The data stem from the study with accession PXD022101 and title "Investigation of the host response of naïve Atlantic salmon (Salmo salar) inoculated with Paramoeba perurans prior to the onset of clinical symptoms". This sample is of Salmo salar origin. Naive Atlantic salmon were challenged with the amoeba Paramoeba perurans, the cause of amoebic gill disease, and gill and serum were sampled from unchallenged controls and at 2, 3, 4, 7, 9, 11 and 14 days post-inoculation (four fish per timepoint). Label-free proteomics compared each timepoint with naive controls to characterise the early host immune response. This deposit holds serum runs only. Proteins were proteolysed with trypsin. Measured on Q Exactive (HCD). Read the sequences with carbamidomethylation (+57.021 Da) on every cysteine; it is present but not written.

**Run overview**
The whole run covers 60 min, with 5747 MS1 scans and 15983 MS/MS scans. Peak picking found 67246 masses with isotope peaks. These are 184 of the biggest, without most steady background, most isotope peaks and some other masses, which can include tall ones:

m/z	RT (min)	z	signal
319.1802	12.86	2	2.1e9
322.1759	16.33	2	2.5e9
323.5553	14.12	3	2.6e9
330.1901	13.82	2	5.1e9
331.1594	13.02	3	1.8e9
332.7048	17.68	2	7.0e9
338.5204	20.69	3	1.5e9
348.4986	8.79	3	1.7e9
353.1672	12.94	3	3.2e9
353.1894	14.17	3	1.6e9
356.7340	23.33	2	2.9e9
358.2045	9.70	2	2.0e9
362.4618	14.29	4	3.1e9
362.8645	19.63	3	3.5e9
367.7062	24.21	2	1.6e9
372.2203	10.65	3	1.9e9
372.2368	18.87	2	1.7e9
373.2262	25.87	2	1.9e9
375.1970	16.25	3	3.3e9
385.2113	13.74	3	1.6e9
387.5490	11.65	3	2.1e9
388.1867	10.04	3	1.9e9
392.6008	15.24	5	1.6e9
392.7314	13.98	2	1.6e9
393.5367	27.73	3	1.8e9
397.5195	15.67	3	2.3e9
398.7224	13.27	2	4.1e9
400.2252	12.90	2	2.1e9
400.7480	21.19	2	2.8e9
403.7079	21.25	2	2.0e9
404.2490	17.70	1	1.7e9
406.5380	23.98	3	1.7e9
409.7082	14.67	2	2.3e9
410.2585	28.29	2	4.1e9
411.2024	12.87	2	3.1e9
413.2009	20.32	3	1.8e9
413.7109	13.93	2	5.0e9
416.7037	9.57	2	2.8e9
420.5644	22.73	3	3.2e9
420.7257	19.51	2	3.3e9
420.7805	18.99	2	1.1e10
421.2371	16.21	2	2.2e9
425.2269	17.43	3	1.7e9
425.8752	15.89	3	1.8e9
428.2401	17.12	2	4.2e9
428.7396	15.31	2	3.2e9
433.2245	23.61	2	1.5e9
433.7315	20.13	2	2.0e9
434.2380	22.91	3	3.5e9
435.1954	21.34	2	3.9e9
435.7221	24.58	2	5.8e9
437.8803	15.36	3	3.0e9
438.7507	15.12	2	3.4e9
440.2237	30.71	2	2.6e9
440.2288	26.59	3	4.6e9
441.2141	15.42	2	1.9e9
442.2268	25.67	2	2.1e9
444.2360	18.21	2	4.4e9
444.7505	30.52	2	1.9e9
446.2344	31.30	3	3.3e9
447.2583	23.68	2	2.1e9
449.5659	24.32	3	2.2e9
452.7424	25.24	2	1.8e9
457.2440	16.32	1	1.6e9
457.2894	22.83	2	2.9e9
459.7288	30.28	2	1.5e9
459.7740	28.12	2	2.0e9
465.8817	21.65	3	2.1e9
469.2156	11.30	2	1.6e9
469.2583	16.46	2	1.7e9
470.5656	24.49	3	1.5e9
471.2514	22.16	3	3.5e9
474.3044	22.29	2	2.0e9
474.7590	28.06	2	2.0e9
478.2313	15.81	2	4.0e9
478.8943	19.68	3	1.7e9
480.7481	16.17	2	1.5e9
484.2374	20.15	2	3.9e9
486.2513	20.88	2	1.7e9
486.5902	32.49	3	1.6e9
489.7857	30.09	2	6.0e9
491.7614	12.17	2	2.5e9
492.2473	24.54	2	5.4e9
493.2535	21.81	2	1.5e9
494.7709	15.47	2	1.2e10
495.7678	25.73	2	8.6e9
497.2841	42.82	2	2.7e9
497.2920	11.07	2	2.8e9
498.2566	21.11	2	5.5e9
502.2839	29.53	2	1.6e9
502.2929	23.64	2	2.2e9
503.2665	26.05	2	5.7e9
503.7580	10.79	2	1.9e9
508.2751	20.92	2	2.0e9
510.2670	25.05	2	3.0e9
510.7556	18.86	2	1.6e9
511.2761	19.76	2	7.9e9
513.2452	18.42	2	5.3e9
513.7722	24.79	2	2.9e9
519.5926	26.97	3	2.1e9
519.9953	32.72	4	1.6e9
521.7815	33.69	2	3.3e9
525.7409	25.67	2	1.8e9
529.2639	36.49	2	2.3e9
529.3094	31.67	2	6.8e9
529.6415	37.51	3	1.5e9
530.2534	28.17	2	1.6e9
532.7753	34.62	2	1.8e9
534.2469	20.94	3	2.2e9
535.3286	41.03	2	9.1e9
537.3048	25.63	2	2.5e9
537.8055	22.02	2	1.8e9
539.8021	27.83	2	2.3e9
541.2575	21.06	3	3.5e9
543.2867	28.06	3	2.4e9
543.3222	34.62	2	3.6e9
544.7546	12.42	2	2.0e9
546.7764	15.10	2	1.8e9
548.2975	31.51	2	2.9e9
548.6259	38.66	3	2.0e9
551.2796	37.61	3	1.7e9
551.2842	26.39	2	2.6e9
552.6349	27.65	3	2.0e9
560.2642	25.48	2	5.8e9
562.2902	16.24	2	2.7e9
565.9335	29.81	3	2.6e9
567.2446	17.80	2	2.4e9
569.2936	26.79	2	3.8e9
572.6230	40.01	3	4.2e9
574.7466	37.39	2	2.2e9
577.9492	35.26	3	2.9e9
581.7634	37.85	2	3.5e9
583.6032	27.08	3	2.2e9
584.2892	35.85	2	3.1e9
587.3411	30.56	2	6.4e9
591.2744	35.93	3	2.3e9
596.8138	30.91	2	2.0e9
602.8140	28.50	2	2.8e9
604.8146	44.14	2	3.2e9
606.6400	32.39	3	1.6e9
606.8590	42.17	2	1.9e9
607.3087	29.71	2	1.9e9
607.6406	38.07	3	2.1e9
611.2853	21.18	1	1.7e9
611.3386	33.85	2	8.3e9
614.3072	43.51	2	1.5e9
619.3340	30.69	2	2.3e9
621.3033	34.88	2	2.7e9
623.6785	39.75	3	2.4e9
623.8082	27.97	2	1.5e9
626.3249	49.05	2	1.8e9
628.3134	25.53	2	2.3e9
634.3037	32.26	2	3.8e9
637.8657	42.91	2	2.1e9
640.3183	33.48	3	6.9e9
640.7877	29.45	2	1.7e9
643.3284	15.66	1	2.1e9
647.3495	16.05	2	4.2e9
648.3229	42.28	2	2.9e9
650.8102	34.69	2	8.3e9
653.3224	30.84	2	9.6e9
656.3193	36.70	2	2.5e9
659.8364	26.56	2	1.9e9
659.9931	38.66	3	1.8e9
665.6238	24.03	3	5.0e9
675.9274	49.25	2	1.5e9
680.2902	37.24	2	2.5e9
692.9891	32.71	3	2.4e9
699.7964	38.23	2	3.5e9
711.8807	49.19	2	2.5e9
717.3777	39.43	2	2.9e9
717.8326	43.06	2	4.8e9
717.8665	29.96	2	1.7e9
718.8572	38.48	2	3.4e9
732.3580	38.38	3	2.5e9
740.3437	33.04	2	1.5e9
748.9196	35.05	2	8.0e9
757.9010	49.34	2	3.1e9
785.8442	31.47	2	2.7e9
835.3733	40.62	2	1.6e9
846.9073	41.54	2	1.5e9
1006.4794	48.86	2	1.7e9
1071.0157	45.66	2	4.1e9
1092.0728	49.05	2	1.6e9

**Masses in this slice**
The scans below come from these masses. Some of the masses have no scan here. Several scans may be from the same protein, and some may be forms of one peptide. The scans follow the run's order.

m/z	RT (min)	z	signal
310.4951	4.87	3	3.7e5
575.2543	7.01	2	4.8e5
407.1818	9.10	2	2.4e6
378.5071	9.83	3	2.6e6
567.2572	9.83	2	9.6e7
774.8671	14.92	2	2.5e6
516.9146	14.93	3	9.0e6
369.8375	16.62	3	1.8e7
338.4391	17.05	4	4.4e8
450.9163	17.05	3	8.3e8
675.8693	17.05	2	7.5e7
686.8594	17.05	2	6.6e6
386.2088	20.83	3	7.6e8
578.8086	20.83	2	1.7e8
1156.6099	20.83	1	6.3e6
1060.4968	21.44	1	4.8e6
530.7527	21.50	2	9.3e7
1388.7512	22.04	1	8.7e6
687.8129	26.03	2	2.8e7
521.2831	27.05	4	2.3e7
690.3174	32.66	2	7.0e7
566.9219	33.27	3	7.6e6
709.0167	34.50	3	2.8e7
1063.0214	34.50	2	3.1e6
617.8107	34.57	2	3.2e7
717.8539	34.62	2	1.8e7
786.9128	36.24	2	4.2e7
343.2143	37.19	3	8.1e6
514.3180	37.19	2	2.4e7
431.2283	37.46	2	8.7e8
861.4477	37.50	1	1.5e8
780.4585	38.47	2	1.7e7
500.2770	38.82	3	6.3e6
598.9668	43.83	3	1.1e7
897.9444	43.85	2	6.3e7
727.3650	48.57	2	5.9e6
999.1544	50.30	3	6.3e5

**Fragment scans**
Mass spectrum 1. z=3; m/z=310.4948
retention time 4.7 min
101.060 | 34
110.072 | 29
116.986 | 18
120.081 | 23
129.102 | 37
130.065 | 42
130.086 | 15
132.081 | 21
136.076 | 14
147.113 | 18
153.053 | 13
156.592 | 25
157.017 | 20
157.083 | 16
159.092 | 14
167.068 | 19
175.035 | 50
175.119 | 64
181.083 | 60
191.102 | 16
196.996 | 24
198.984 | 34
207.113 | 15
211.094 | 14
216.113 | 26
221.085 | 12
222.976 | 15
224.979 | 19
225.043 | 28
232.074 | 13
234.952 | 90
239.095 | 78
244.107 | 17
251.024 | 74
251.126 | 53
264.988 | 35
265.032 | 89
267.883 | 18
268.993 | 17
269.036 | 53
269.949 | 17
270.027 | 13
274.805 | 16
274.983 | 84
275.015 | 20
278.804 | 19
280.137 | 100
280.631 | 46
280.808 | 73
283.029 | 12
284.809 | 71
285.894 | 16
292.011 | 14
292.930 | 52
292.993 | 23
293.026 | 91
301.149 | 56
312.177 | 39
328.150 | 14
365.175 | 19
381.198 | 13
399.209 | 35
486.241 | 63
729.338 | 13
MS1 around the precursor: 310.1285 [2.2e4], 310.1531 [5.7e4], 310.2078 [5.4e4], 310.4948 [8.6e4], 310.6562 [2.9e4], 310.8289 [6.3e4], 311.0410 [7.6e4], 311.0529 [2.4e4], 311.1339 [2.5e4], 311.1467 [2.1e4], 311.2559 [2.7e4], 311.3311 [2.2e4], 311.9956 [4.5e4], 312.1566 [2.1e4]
Likeliest peptide: no peptide assigned

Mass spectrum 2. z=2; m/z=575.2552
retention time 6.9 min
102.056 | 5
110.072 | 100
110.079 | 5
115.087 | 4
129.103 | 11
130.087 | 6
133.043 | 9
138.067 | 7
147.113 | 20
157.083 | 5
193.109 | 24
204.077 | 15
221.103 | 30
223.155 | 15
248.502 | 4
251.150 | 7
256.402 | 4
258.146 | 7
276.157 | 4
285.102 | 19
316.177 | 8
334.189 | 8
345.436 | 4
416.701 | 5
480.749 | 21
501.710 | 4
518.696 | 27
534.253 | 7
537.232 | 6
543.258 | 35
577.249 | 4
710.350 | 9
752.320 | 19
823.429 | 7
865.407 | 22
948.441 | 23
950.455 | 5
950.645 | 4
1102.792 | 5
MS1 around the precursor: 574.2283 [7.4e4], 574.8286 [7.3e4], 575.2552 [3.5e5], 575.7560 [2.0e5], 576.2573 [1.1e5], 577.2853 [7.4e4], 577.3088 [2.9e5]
Likeliest peptide: HM[+15.9949]ISGACTEK
Estimated confidence: 0.99
Marked peaks: y1 (147.113), y2 (276.157), y4 (537.232), y7 (752.320), y8 (865.407), b2 (285.102), y1-H2O (129.103), y1-NH3 (130.087), y2-H2O (258.146), y9-CH4SO (948.441), b2-CH4SO (221.103), b3-CH4SO (334.189), precursor-CH4SO++ (543.258), immonium E (102.056), immonium H (110.072), immonium C(cam) (133.043)

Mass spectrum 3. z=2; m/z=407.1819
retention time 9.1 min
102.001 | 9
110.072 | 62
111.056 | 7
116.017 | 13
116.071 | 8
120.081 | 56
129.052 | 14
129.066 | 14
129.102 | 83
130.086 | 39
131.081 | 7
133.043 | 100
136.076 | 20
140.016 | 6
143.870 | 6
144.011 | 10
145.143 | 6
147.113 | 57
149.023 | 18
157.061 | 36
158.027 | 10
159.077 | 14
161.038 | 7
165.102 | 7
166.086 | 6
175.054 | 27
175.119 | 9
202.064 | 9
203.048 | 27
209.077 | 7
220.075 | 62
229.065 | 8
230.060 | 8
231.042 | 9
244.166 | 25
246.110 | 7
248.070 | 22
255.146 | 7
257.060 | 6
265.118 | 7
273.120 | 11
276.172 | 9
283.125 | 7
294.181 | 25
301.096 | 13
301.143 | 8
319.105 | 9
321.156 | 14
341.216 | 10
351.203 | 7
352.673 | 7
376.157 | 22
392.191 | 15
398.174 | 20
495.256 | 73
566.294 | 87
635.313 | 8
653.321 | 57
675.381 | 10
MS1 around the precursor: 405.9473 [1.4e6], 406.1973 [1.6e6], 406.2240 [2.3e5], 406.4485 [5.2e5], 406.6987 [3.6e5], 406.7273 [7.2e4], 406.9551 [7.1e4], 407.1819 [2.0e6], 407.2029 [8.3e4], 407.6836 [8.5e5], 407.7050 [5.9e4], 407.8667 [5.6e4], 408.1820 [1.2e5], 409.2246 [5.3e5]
Likeliest peptide: CSTNGKF
Estimated confidence: 0.98
Marked peaks: y1 (166.086), y2 (294.181), y3 (351.203), y5 (566.294), y6 (653.321), b2 (248.070), y2-H2O (276.172), y6-H2O (635.313), b2-H2O (230.060), a1 (133.043), a2 (220.075), precursor-H2O++ (398.174), int(TNG) (273.120), immonium F (120.081)

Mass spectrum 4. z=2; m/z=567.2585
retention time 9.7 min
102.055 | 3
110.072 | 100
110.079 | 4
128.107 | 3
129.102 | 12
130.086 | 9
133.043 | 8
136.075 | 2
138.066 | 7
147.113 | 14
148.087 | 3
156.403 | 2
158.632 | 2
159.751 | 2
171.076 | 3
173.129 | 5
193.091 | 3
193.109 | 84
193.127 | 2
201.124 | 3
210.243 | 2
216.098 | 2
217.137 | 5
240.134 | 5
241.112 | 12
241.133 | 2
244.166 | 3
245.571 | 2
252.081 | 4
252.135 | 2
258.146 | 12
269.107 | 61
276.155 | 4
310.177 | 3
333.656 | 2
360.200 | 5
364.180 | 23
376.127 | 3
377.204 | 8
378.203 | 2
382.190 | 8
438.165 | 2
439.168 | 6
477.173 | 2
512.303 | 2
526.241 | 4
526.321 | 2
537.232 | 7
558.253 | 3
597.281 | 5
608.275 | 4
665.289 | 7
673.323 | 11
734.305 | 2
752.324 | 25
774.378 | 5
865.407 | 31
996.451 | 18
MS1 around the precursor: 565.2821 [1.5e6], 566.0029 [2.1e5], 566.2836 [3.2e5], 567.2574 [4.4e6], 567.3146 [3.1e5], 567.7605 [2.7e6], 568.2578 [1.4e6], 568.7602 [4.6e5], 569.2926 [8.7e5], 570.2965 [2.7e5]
Relative to scan 2, this peptide measures about 15.99 Da lighter. Shared peaks include that scan's y1, y2, y4, y7 and y8. Moved by the same mass: scan 2's b2 to 269.107.
Likeliest peptide: HMISGACTEK
Estimated confidence: 0.99
Marked peaks: y1 (147.113), y2 (276.155), y3 (377.204), y4 (537.232), y5 (608.275), y6 (665.289), y7 (752.324), y8 (865.407), y9 (996.451), b2 (269.107), b3 (382.190), b5 (526.241), b6 (597.281), y1-H2O (129.102), y1-NH3 (130.086), y2-H2O (258.146), y7-H2O (734.305), b3-H2O (364.180), a2 (241.112), precursor-H2O++ (558.253), int(IS-CO) (173.129), int(IS) (201.124), int(SGA) (216.098), int(SGAC) (376.127), immonium E (102.055), immonium H (110.072), immonium C(cam) (133.043)

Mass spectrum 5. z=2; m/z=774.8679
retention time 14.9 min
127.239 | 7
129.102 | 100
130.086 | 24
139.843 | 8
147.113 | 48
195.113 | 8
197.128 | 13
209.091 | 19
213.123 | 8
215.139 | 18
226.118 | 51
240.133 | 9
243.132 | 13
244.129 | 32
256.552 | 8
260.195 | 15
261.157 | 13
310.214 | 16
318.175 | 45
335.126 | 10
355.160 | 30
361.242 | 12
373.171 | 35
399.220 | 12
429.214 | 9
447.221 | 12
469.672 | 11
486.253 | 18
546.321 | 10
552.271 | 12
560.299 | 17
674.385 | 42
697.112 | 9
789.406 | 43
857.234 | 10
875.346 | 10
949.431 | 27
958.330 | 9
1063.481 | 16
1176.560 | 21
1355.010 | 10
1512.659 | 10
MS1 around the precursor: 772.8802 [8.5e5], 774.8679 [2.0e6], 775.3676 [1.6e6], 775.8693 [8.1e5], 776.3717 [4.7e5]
Likeliest peptide: DKELNCN[+0.9840]GAGQTIK
Estimated confidence: 0.99
Marked peaks: y1 (147.113), y2 (260.195), y3 (361.242), y5 (546.321), y7 (674.385), y8 (789.406), y9 (949.431), y10 (1063.481), y11 (1176.560), b2 (244.129), b3 (373.171), b4 (486.253), b7 (875.346), y1-H2O (129.102), y1-NH3 (130.086), b2-H2O (226.118), b3-H2O (355.160), int(TI-H2O) (197.128), int(TI) (215.139), int(EL) (243.132)

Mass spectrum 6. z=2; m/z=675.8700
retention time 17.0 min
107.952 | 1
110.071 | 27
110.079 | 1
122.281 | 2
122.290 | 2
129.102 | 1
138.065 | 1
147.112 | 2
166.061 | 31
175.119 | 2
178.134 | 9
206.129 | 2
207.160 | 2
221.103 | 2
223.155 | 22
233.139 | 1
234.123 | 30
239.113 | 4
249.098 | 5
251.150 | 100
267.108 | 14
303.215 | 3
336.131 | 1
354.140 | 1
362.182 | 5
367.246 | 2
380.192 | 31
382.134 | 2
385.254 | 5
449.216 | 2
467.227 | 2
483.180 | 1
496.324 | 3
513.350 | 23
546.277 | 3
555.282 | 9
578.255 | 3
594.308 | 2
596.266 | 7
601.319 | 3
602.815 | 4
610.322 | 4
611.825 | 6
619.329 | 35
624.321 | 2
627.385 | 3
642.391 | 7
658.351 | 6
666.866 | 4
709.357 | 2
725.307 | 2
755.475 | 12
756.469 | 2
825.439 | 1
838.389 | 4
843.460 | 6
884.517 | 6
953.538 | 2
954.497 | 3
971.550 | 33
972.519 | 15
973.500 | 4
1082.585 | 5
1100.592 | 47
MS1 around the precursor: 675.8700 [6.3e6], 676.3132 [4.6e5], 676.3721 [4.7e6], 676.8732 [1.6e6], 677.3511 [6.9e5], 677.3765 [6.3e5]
Likeliest peptide: LHESELEPIRK
Estimated confidence: 0.99
Marked peaks: y1 (147.112), y2 (303.215), y4 (513.350), y5 (642.391), y6 (755.475), y7 (884.517), y8 (971.550), y9 (1100.592), y10++ (619.329), b2 (251.150), b3 (380.192), b4 (467.227), b5 (596.266), b6 (709.357), b7 (838.389), b10++ (602.815), y1-H2O (129.102), y4-NH3 (496.324), y8-H2O (953.538), y9-H2O (1082.585), y10-H2O++ (610.322), b2-H2O (233.139), b3-H2O (362.182), b4-H2O (449.216), b5-H2O (578.255), b10-NH3++ (594.308), a2 (223.155), precursor-H2O++ (666.866), int(HE-CO) (239.113), int(HE-H2O) (249.098), int(HE) (267.108), int(HES-H2O) (336.131), int(HES) (354.140), int(PIR) (367.246), int(HESE) (483.180), immonium H (110.071)

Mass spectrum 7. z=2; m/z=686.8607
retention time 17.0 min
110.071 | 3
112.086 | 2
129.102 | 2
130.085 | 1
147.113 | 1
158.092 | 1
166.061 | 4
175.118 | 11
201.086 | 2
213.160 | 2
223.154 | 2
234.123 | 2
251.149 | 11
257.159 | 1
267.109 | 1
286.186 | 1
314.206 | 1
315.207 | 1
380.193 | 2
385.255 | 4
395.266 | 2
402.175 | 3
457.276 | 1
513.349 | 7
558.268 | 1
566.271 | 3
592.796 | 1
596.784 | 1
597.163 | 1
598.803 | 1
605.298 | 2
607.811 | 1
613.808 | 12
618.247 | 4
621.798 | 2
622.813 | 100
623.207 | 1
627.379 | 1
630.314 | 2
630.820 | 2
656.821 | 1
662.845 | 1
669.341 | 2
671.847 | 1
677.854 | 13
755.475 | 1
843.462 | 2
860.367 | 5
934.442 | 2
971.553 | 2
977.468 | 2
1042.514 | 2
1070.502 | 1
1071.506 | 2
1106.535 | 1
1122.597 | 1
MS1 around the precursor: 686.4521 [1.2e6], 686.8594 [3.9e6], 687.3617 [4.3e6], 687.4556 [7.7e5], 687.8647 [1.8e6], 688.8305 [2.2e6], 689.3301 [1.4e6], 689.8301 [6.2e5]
Likeliest peptide: unidentified

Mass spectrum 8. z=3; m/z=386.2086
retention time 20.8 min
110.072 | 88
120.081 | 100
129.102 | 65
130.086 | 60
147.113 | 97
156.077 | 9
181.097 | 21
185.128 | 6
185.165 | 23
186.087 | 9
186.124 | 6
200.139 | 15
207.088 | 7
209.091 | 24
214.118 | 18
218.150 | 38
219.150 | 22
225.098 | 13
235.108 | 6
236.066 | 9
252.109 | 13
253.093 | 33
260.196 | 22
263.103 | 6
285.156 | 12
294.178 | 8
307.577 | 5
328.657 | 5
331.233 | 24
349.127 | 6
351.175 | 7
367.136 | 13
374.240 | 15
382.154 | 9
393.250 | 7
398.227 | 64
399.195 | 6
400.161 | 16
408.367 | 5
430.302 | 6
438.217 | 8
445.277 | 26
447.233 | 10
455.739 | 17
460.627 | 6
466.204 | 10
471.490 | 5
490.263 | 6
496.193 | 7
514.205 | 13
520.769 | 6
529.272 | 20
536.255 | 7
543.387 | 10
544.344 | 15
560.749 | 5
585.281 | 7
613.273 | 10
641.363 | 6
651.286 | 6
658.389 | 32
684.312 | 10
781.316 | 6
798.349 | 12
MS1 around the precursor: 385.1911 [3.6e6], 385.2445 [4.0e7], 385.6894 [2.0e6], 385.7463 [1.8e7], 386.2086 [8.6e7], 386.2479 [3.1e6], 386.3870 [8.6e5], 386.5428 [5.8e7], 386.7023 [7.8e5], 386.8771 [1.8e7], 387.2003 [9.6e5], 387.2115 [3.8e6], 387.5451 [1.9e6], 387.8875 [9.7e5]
Likeliest peptide: VFDHNVANLK
Estimated confidence: 0.99
Marked peaks: y1 (147.113), y2 (260.196), y3 (374.240), y4 (445.277), y5 (544.344), y6 (658.389), y7++ (398.227), y8++ (455.739), y9++ (529.272), b5 (613.273), y1-H2O (129.102), y1-NH3 (130.086), y6-NH3 (641.363), a2 (219.150), a5 (585.281), int(AN) (186.087), int(NV-CO) (186.124), int(NV) (214.118), int(DH-CO) (225.098), int(FD-CO) (235.108), int(HN) (252.109), int(DH) (253.093), int(FD) (263.103), int(NVA) (285.156), int(HNV) (351.175), int(DHN) (367.136), int(NVAN) (399.195), int(FDH) (400.161), int(DHNV) (466.204), int(FDHN) (514.205), immonium H (110.072), immonium F (120.081)

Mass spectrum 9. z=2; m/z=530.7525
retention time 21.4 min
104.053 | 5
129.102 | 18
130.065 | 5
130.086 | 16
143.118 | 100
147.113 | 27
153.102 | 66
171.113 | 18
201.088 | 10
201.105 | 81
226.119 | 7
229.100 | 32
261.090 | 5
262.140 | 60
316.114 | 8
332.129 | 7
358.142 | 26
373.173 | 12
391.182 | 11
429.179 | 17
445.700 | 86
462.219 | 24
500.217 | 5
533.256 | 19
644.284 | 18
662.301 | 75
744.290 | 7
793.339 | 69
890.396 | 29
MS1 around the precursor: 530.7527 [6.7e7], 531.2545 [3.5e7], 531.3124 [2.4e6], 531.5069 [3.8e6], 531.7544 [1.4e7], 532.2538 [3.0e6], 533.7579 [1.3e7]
Likeliest peptide: GLPMEAAEDK
Estimated confidence: 0.99
Marked peaks: y1 (147.113), y2 (262.140), y3 (391.182), y4 (462.219), y5 (533.256), y6 (662.301), y7 (793.339), y8 (890.396), y8++ (445.700), b2 (171.113), y1-H2O (129.102), y1-NH3 (130.086), y3-H2O (373.173), y6-H2O (644.284), b2-H2O (153.102), a2 (143.118), int(EA) (201.088), int(PM-CO) (201.105), int(PM) (229.100), int(ME) (261.090), int(AED) (316.114), int(MEA) (332.129), int(PME) (358.142), int(PMEA) (429.179), int(PMEAA) (500.217), immonium M (104.053)

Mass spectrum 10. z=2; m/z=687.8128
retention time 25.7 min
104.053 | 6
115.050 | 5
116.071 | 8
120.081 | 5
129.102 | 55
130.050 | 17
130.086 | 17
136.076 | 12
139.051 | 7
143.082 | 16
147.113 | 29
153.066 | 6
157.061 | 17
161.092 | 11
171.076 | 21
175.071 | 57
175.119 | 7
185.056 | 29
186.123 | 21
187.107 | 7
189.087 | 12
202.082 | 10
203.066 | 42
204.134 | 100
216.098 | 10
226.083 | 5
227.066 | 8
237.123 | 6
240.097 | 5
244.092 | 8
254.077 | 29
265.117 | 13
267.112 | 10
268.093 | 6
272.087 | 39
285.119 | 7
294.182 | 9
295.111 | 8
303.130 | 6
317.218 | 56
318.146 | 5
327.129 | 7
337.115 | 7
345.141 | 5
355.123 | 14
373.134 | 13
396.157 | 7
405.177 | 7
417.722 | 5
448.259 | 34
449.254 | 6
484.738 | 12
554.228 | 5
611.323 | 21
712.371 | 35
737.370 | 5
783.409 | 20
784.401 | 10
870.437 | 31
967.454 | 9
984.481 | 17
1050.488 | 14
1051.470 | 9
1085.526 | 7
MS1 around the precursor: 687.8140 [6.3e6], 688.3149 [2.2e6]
Likeliest peptide: DSSTNSATYMLGK
Estimated confidence: 0.99
Marked peaks: y1 (147.113), y2 (204.134), y3 (317.218), y4 (448.259), y5 (611.323), y6 (712.371), y7 (783.409), y8 (870.437), y9 (984.481), y10 (1085.526), b2 (203.066), y1-H2O (129.102), y1-NH3 (130.086), y2-H2O (186.123), y2-NH3 (187.107), y9-NH3 (967.454), b2-H2O (185.056), b3-H2O (272.087), b4-H2O (373.134), a2 (175.071), int(ST-CO) (161.092), int(ST-H2O) (171.076), int(ST) (189.087), int(NS) (202.082), int(TN) (216.098), int(TY-CO) (237.123), int(TY) (265.117), int(STN-H2O) (285.119), int(YM) (295.111), int(STN) (303.130), int(TYM) (396.157), immonium M (104.053), immonium Y (136.076)

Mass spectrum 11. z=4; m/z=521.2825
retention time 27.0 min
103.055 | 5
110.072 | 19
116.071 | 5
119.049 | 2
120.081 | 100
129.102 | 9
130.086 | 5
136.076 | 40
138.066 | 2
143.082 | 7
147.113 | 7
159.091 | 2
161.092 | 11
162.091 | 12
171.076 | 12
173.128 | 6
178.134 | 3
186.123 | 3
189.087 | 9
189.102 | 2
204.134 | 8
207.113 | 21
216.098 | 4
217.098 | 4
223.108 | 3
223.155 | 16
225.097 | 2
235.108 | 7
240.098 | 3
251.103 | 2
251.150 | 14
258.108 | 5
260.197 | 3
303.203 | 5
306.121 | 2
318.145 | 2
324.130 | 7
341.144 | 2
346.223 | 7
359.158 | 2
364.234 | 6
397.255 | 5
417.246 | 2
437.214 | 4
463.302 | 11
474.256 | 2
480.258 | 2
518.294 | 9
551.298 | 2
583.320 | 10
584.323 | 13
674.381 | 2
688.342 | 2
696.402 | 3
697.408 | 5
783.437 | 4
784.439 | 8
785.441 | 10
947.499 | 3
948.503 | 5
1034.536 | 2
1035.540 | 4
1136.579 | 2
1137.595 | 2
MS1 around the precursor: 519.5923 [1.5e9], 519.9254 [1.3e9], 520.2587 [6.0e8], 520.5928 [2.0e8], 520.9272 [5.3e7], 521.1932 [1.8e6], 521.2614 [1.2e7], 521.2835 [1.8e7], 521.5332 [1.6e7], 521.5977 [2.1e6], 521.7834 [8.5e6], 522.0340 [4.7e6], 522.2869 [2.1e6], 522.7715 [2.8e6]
Likeliest peptide: HILVPFSHKGEYGVTNVGK
Estimated confidence: 0.99
Marked peaks: y1 (147.113), y2 (204.134), y3 (303.203), y4 (417.246), y5 (518.294), y7 (674.381), b2 (251.150), b3 (364.234), b4 (463.302), y1-H2O (129.102), y1-NH3 (130.086), y2-H2O (186.123), b3-H2O (346.223), a2 (223.155), int(FS-CO) (207.113), int(TN) (216.098), int(FS-H2O) (217.098), int(SH) (225.097), int(FS) (235.108), immonium H (110.072), immonium F (120.081), immonium Y (136.076)

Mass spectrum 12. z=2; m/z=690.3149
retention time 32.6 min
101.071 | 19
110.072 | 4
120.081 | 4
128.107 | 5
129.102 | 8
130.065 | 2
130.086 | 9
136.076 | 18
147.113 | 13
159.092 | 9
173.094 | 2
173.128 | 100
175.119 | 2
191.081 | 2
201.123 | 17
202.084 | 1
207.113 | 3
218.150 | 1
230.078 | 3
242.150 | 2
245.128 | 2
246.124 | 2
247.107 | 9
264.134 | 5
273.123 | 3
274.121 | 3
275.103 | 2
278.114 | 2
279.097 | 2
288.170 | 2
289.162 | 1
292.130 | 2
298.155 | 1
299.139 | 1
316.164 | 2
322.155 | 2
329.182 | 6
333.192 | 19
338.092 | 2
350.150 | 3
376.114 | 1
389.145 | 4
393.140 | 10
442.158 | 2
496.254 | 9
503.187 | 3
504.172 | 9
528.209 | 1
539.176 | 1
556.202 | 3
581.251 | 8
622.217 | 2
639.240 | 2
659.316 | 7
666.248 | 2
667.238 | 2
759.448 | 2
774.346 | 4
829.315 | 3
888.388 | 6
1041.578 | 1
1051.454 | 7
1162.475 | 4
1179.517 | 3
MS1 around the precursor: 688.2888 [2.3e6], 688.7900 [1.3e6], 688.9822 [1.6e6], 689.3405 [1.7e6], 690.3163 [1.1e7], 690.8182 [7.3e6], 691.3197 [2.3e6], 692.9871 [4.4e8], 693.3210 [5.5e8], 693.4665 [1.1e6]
Likeliest peptide: none found

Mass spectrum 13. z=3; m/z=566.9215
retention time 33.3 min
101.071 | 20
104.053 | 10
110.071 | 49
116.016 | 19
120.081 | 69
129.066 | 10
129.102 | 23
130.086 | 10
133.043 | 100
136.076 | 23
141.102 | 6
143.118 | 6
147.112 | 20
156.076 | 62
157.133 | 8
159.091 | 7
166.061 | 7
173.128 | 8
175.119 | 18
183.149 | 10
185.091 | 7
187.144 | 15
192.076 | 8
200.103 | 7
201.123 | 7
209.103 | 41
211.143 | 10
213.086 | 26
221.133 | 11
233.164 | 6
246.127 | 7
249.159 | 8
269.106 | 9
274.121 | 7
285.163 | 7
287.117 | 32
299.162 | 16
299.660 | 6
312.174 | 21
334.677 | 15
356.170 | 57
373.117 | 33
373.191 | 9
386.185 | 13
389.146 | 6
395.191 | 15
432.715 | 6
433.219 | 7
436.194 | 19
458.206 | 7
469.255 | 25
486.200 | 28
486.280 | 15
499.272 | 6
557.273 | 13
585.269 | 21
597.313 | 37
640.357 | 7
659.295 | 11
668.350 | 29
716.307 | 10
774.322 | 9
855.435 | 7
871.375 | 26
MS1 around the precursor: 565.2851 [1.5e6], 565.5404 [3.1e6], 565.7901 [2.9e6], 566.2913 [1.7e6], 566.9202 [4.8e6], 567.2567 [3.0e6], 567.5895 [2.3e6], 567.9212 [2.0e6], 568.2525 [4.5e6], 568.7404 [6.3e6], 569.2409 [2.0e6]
Likeliest peptide: AHFLQACPDCLVMH
Estimated confidence: 0.99
Marked peaks: y1 (156.076), y2 (287.117), y3 (386.185), y4 (499.272), y5 (659.295), y6 (774.322), y7 (871.375), y7++ (436.194), b2 (209.103), b3 (356.170), b4 (469.255), b5 (597.313), b5++ (299.162), b6 (668.350), b6++ (334.677), y2-H2O (269.106), a6 (640.357), int(PD-CO) (185.091), int(QA) (200.103), int(PD) (213.086), int(CL-CO) (246.127), int(CL) (274.121), int(CPD) (373.117), int(CLV) (373.191), int(DCL) (389.146), int(PDCL) (486.200), int(PDCLV) (585.269), int(PDCLVM) (716.307), immonium Q (101.071), immonium M (104.053), immonium H (110.071), immonium F (120.081), immonium C(cam) (133.043)

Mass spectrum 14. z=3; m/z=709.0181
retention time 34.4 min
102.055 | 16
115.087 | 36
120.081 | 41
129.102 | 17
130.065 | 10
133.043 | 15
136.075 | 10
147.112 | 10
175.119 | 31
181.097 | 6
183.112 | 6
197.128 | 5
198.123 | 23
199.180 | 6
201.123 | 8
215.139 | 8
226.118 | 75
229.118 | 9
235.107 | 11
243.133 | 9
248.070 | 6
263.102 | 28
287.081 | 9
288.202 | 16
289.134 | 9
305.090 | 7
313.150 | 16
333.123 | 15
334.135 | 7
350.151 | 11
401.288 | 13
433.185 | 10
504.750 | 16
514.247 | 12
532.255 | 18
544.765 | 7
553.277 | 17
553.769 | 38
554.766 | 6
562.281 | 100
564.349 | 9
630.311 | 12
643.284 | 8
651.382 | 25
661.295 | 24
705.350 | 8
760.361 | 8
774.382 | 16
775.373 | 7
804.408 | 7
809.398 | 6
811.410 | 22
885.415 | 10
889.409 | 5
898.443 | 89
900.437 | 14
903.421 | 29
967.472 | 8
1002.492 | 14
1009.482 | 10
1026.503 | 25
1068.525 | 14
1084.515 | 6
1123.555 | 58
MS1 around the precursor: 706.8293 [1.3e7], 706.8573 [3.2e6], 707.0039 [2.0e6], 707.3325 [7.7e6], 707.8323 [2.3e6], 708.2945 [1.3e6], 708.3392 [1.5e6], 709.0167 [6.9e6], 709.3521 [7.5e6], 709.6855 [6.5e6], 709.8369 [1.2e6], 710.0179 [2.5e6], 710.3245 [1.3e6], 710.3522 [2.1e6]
Likeliest peptide: GSCKVEIEVPQSCSYILR
Estimated confidence: 0.99
Marked peaks: y1 (175.119), y2 (288.202), y3 (401.288), y4 (564.349), y5 (651.382), y6 (811.410), y7 (898.443), y8 (1026.503), y9 (1123.555), y9++ (562.281), b3 (305.090), b4 (433.185), b5 (532.255), b6 (661.295), b7 (774.382), b8 (903.421), b9 (1002.492), y8-NH3 (1009.482), y8-H2O++ (504.750), y9-H2O++ (553.277), y9-NH3++ (553.769), b3-H2O (287.081), b5-H2O (514.247), b6-H2O (643.284), b8-H2O (885.415), int(VP) (197.128), int(PQ-CO) (198.123), int(VE-CO) (201.123), int(EI-CO) (215.139), int(PQ) (226.118), int(VE) (229.118), int(EI) (243.133), int(SC) (248.070), int(CK) (289.134), int(PQS) (313.150), immonium E (102.055), immonium C(cam) (133.043), immonium Y (136.075)

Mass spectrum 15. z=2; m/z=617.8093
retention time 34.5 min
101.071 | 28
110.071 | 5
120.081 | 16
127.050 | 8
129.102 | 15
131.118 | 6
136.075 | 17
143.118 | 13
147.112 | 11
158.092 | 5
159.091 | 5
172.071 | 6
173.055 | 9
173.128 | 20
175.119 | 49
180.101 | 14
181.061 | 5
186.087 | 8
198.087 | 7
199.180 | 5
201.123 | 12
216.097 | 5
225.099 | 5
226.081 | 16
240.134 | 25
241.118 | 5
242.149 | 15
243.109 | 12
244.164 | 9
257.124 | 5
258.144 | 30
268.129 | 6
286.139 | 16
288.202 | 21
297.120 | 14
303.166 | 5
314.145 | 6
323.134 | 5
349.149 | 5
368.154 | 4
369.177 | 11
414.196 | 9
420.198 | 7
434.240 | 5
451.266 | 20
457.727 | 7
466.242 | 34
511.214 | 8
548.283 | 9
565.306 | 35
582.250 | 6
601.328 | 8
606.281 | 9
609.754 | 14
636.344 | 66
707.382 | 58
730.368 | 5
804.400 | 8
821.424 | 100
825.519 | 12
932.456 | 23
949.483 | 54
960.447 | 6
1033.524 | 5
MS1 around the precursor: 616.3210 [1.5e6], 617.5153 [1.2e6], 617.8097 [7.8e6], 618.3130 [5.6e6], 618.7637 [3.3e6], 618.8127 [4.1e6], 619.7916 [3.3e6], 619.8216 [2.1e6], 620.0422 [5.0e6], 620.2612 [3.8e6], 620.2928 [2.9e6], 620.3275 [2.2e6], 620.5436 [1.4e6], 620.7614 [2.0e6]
Likeliest peptide: N[+0.9840]GIQNAANYLR
Estimated confidence: 0.95
Marked peaks: y1 (175.119), y2 (288.202), y3 (451.266), y4 (565.306), y5 (636.344), y6 (707.382), y7 (821.424), y8 (949.483), b2 (173.055), b3 (286.139), b4 (414.196), y1-NH3 (158.092), y3-NH3 (434.240), y4-NH3 (548.283), y7-NH3 (804.400), y8-NH3 (932.456), b3-H2O (268.129), b5-NH3 (511.214), b6-NH3 (582.250), a3 (258.144), int(NA) (186.087), int(IQ) (242.149), int(QN) (243.109), int(NAA) (257.124), int(QNA) (314.145), int(ANY) (349.149), immonium Q (101.071), immonium Y (136.075)

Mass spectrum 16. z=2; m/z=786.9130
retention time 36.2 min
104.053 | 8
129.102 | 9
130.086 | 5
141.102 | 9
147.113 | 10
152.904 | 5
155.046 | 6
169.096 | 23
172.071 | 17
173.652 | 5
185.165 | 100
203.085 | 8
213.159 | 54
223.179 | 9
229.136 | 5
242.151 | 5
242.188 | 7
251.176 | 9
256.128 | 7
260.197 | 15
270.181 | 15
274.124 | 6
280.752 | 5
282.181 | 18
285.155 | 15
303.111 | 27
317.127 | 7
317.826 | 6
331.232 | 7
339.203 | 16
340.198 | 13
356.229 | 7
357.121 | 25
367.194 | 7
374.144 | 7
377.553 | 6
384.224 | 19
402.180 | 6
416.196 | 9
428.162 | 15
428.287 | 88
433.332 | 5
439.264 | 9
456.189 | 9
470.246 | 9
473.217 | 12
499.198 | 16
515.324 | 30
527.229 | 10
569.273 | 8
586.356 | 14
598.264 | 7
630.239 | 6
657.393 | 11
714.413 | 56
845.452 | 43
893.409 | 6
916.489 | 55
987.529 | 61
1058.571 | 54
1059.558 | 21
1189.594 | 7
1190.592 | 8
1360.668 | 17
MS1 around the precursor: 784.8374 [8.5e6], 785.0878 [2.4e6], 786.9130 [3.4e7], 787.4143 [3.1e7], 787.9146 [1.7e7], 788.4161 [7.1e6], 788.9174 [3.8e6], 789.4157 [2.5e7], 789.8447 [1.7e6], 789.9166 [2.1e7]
Likeliest peptide: VIGNMAAAMGAASPALK
Estimated confidence: 0.99
Marked peaks: y1 (147.113), y2 (260.197), y3 (331.232), y4 (428.287), y5 (515.324), y6 (586.356), y7 (657.393), y8 (714.413), y9 (845.452), y10 (916.489), y11 (987.529), y12 (1058.571), y13 (1189.594), y15 (1360.668), b2 (213.159), b3 (270.181), b4 (384.224), y1-H2O (129.102), y1-NH3 (130.086), b4-NH3 (367.194), b6-NH3 (569.273), a2 (185.165), a3 (242.188), a4 (356.229), int(PA-CO) (141.102), int(PA) (169.096), int(GN) (172.071), int(MA) (203.085), int(ASP) (256.128), int(MAA) (274.124), int(PAL) (282.181), int(IGN) (285.155), int(GNM) (303.111), int(NMA) (317.127), int(IGNM) (416.196), immonium M (104.053), y13 isotope (1190.592)

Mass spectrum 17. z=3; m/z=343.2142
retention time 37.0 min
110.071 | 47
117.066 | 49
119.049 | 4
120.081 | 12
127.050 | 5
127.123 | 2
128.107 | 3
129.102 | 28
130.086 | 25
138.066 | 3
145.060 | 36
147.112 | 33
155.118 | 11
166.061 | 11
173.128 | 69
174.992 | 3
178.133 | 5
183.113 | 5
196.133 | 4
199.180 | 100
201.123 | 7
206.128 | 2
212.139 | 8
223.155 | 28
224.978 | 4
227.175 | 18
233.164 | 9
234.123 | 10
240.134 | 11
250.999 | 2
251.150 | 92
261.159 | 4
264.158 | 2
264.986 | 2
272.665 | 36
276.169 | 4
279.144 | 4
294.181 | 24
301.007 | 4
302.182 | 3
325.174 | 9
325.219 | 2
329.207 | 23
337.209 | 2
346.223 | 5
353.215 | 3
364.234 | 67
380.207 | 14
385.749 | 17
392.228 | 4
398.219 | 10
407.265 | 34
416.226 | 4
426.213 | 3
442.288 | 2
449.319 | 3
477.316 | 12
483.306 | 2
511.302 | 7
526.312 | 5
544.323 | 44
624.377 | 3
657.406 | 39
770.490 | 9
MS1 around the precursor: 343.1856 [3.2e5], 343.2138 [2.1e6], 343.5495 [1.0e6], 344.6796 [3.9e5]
Likeliest peptide: GSLIIHLFK
Estimated confidence: 0.99
Marked peaks: y1 (147.112), y2 (294.181), y3 (407.265), y4 (544.323), y4++ (272.665), y5 (657.406), y5++ (329.207), y6 (770.490), y6++ (385.749), y7++ (442.288), b2 (145.060), y1-H2O (129.102), y1-NH3 (130.086), y2-H2O (276.169), y4-H2O (526.312), b2-H2O (127.050), b3-H2O (240.134), b4-H2O (353.215), b6-H2O++ (302.182), a2 (117.066), precursor-H2O+++ (337.209), int(SL-CO) (173.128), int(SL-H2O) (183.113), int(LI-CO) (199.180), int(SL) (201.123), int(IH-CO) (223.155), int(LI) (227.175), int(LF-CO) (233.164), int(IH) (251.150), int(LF) (261.159), int(IIH) (364.234), int(HLF) (398.219), int(LIIH) (477.316), int(IHLF) (511.302), immonium H (110.071), immonium F (120.081)

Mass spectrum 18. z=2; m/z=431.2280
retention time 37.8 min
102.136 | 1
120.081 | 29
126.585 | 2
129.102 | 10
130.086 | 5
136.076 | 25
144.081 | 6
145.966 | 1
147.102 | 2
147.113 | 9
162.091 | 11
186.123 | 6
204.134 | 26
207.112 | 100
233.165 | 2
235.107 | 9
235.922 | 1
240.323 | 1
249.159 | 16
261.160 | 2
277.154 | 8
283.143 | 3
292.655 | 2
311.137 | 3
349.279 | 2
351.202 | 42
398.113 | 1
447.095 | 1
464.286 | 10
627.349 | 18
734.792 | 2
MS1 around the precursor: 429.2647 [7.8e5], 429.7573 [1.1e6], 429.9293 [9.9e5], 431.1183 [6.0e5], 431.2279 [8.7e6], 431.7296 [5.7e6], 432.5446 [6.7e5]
Likeliest peptide: SFYIFGK
Estimated confidence: 0.99
Marked peaks: y1 (147.113), y2 (204.134), y3 (351.202), y4 (464.286), y5 (627.349), b2 (235.107), y1-H2O (129.102), y1-NH3 (130.086), y2-H2O (186.123), a2 (207.112), int(IF-CO) (233.165), int(YI-CO) (249.159), int(IF) (261.160), int(YI) (277.154), int(FY-CO) (283.143), int(FY) (311.137), immonium F (120.081), immonium Y (136.076)

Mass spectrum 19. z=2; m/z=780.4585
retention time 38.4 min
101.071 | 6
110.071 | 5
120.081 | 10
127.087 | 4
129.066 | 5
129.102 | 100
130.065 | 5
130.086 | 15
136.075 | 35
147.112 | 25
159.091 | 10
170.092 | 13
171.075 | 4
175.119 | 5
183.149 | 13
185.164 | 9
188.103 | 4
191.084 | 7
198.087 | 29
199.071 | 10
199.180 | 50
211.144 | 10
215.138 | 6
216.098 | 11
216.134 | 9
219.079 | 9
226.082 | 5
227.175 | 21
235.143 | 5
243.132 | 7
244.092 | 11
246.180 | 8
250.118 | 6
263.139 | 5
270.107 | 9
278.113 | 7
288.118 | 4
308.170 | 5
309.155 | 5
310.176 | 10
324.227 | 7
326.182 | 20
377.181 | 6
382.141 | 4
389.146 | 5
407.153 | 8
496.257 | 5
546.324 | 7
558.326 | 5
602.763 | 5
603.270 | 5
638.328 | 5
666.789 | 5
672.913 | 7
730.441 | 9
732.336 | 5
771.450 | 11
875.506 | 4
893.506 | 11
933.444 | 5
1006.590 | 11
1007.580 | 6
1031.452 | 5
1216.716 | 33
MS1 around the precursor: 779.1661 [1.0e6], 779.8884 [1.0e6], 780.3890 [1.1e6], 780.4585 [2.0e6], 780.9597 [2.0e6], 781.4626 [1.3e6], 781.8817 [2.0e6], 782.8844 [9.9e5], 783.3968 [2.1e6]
Likeliest peptide: QSKPILYALSNVVK
Estimated confidence: 0.99
Marked peaks: y1 (147.112), y2 (246.180), y5 (546.324), y7 (730.441), y8 (893.506), y9 (1006.590), y11 (1216.716), y12++ (672.913), b2 (216.098), y1-H2O (129.102), y1-NH3 (130.086), b2-H2O (198.087), b2-NH3 (199.071), b3-H2O (326.182), a1 (101.071), a2 (188.103), precursor-H2O++ (771.450), int(PIL) (324.227), int(PILYA) (558.326), immonium Y (136.075)

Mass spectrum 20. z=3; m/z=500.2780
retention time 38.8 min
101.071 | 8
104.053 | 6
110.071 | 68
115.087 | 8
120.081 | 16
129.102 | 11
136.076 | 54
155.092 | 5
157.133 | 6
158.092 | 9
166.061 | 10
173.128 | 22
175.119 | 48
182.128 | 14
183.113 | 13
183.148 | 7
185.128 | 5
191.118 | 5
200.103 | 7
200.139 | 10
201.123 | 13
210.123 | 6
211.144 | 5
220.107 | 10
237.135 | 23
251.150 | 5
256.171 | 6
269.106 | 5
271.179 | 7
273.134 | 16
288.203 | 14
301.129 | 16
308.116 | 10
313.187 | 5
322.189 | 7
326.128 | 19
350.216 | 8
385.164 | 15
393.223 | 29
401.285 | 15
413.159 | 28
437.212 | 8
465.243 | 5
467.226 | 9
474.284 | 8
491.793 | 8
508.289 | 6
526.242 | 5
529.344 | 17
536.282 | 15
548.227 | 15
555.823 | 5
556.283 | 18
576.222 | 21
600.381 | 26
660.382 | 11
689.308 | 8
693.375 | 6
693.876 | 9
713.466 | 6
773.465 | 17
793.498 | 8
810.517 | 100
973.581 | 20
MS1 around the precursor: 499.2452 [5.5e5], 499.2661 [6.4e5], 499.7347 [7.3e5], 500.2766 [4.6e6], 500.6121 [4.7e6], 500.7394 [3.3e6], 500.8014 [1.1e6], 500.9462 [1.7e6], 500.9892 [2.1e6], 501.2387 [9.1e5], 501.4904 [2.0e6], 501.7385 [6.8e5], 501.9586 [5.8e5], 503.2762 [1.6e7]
Likeliest peptide: ISGMHYPLAQLIR
Estimated confidence: 0.99
Marked peaks: y1 (175.119), y2 (288.203), y3 (401.285), y4 (529.344), y5 (600.381), y6 (713.466), y7 (810.517), y8 (973.581), y9++ (555.823), y12++ (693.375), b2 (201.123), b5 (526.242), b6 (689.308), y1-NH3 (158.092), y2-NH3 (271.179), y7-NH3 (793.498), b2-H2O (183.113), a2 (173.128), int(LA-CO) (157.133), int(PL-CO) (183.148), int(LA) (185.128), int(AQ) (200.103), int(PL) (211.144), int(MH) (269.106), int(HY-CO) (273.134), int(HY) (301.129), int(LAQ) (313.187), int(GMH) (326.128), int(SGMH) (413.159), immonium Q (101.071), immonium M (104.053), immonium H (110.071), immonium Y (136.076), y12++ isotope (693.876)

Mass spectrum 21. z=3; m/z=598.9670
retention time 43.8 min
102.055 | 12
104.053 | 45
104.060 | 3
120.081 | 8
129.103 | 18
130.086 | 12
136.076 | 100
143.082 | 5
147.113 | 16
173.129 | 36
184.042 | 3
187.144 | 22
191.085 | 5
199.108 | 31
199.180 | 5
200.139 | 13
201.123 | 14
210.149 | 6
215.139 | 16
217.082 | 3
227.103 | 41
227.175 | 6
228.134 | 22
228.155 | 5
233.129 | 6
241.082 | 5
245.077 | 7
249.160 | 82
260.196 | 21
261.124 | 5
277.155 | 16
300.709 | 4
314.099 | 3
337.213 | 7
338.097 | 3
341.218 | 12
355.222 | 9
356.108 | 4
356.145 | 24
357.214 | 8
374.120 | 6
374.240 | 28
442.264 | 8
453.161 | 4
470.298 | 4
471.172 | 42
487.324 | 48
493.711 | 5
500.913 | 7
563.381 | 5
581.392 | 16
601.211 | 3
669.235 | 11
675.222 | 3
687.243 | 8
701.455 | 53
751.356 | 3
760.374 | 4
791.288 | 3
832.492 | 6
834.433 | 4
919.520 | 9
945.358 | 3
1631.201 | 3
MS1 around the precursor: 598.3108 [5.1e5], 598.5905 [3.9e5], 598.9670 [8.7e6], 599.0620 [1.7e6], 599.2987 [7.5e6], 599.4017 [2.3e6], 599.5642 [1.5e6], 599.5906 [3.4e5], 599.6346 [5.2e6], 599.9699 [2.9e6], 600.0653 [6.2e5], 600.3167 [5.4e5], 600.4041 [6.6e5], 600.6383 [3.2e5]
Likeliest peptide: LYPEEDESMTILNIK
Estimated confidence: 0.99
Marked peaks: y1 (147.113), y2 (260.196), y3 (374.240), y4 (487.324), y5++ (300.709), y6 (701.455), y7 (832.492), y8 (919.520), b2 (277.155), y1-H2O (129.103), y1-NH3 (130.086), y3-NH3 (357.214), y4-NH3 (470.298), y13-NH3++ (751.356), a2 (249.160), int(TI-CO) (187.144), int(PE-CO) (199.108), int(IL-CO) (199.180), int(LN-CO) (200.139), int(TI) (215.139), int(ES) (217.082), int(PE) (227.103), int(IL) (227.175), int(LN) (228.134), int(YP-CO) (233.129), int(ED) (245.077), int(YP) (261.124), int(ILN) (341.218), int(EED-H2O) (356.108), int(PEE) (356.145), int(EED) (374.120), int(TILN) (442.264), int(PEED) (471.172), int(PEEDES) (687.243), immonium E (102.055), immonium M (104.053), immonium Y (136.076)

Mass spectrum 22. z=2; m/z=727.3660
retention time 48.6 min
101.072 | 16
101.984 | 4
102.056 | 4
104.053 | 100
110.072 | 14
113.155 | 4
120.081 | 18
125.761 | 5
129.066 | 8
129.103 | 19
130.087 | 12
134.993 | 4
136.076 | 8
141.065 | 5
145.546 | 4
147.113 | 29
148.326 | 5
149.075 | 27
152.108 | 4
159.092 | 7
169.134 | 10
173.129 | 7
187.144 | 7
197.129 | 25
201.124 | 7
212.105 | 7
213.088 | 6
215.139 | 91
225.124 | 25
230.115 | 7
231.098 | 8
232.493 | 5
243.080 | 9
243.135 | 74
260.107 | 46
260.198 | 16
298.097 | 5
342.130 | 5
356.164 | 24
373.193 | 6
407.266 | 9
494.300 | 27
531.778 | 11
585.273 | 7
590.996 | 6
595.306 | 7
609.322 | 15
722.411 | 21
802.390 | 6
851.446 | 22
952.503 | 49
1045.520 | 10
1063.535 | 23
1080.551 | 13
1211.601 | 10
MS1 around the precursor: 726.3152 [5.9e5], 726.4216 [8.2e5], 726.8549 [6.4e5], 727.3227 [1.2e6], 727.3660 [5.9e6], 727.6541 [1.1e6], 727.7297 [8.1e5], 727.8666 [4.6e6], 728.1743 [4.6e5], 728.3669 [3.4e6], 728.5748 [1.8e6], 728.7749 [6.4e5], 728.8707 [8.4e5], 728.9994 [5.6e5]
Likeliest peptide: ELMQTELDSFLK
Estimated confidence: 0.99
Marked peaks: y1 (147.113), y2 (260.198), y3 (407.266), y4 (494.300), y5 (609.322), y6 (722.411), y8 (952.503), y9 (1080.551), y10 (1211.601), b2 (243.135), y1-H2O (129.103), y1-NH3 (130.087), y9-NH3 (1063.535), y9-H2O++ (531.778), b2-H2O (225.124), b3-H2O (356.164), b5-H2O (585.273), a1 (102.056), a2 (215.139), int(QT-H2O) (212.105), int(TE-H2O) (213.088), int(QT) (230.115), int(TE) (231.098), int(MQ) (260.107), int(LMQ) (373.193), immonium Q (101.072), immonium M (104.053), immonium F (120.081)

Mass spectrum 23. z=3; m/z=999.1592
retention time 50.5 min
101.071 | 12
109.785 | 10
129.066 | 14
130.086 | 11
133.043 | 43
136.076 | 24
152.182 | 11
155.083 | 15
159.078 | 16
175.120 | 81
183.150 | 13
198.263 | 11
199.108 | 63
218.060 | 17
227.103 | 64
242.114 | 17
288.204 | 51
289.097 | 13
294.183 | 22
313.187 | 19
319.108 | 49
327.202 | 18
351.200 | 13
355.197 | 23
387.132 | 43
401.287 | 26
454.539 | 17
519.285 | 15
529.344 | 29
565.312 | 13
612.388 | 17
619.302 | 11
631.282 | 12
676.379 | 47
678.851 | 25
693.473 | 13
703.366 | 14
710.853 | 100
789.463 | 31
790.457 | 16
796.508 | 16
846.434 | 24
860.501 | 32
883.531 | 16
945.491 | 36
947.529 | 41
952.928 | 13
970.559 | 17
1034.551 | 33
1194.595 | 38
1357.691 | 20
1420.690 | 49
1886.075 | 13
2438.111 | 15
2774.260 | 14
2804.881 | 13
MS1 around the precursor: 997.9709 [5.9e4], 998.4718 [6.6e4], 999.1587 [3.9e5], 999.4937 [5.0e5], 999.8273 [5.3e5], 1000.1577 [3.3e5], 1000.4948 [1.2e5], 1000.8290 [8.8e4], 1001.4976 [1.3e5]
Likeliest peptide: VSGPLTYQVLAQCGTPECSSAIM[+15.9949]QILR
Estimated confidence: 0.99
Marked peaks: y1 (175.120), y2 (288.204), y3 (401.287), y4 (529.344), y5 (676.379), y6 (789.463), y7 (860.501), y8 (947.529), y10 (1194.595), y12 (1420.690), y12++ (710.853), b8 (846.434), y7-CH4SO (796.508), y8-CH4SO (883.531), y12-CH4SO++ (678.851), int(GP) (155.083), int(GT) (159.078), int(TP) (199.108), int(CG) (218.060), int(PE) (227.103), int(SGP) (242.114), int(QC) (289.097), int(LAQ) (313.187), int(CGT) (319.108), int(SGPL) (355.197), int(PEC) (387.132), immonium Q (101.071), immonium C(cam) (133.043), immonium Y (136.076)

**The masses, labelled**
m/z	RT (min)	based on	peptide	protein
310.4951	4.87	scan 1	no label	-
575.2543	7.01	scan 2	HM[+15.9949]ISGACTEK	apobb.1
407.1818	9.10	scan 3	CSTNGKF	a variant or close relative of apobb.1
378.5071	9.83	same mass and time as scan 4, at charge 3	HMISGACTEK	apobb.1
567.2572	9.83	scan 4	HMISGACTEK	apobb.1
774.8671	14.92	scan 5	DKELNCN[+0.9840]GAGQTIK	Venom factor isoform X1 (A0ABM3DZ83)
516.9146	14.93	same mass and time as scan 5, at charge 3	DKELNCN[+0.9840]GAGQTIK	Venom factor isoform X1 (A0ABM3DZ83)
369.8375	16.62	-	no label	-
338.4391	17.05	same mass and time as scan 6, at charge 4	LHESELEPIRK	Saxitoxin and tetrodotoxin-binding protein 1 (A0A1S3SU51)
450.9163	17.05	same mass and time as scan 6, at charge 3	LHESELEPIRK	Saxitoxin and tetrodotoxin-binding protein 1 (A0A1S3SU51)
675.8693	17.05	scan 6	LHESELEPIRK	Saxitoxin and tetrodotoxin-binding protein 1 (A0A1S3SU51)
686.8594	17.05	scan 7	no label	-
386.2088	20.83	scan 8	VFDHNVANLK	apobb.1
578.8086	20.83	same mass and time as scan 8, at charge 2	VFDHNVANLK	apobb.1
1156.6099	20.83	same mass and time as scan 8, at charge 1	VFDHNVANLK	apobb.1
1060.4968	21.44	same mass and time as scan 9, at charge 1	GLPMEAAEDK	apobb.1
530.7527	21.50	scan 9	GLPMEAAEDK	apobb.1
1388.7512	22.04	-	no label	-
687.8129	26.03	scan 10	DSSTNSATYMLGK	Venom factor isoform X1 (A0ABM3DZ83)
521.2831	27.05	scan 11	HILVPFSHKGEYGVTNVGK	apobb.1
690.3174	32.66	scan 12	no label	-
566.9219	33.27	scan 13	AHFLQACPDCLVMH	Saxitoxin and tetrodotoxin-binding protein 1 (A0A1S3SU51)
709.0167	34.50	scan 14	GSCKVEIEVPQSCSYILR	apobb.1
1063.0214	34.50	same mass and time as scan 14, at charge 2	GSCKVEIEVPQSCSYILR	apobb.1
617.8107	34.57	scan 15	N[+0.9840]GIQNAANYLR	Venom factor isoform X1 (A0ABM3DZ83)
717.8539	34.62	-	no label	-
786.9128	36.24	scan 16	VIGNMAAAMGAASPALK	apobb.1
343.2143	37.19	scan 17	GSLIIHLFK	Venom factor isoform X1 (A0ABM3DZ83)
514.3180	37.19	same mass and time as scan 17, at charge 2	GSLIIHLFK	Venom factor isoform X1 (A0ABM3DZ83)
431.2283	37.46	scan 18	SFYIFGK	Saxitoxin and tetrodotoxin-binding protein 1 (A0A1S3SU51)
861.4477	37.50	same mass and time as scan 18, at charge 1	SFYIFGK	Saxitoxin and tetrodotoxin-binding protein 1 (A0A1S3SU51)
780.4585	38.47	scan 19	QSKPILYALSNVVK	apobb.1
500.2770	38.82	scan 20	ISGMHYPLAQLIR	apobb.1
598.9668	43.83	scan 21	LYPEEDESMTILNIK	apobb.1
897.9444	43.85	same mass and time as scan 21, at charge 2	LYPEEDESMTILNIK	apobb.1
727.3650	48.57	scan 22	ELMQTELDSFLK	Protein S100 (A0ABM3EUX7)
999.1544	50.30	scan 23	VSGPLTYQVLAQCGTPECSSAIM[+15.9949]QILR	apobb.1

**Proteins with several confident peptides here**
- Scans 2, 3, 4, 8, 9, 11, 14, 16, 19, 20, 21 and 23: 11 peptides of Apolipoprotein B-100 isoform X1 (apobb.1, A0A1S3M8X5) or of its close relatives.
- Scans 5, 10, 15 and 17: 4 peptides of Venom factor isoform X1 (LOC106592053, A0ABM3DZ83). These scans cover residues 1258-1282, 1548-1556 and 1721-1733 of its 1774 residues.
- Scans 6, 13 and 18: 3 peptides of Saxitoxin and tetrodotoxin-binding protein 1 (LOC106611802, A0A1S3SU51). These scans cover residues 126-139, 156-162 and 166-176 of its 207 residues.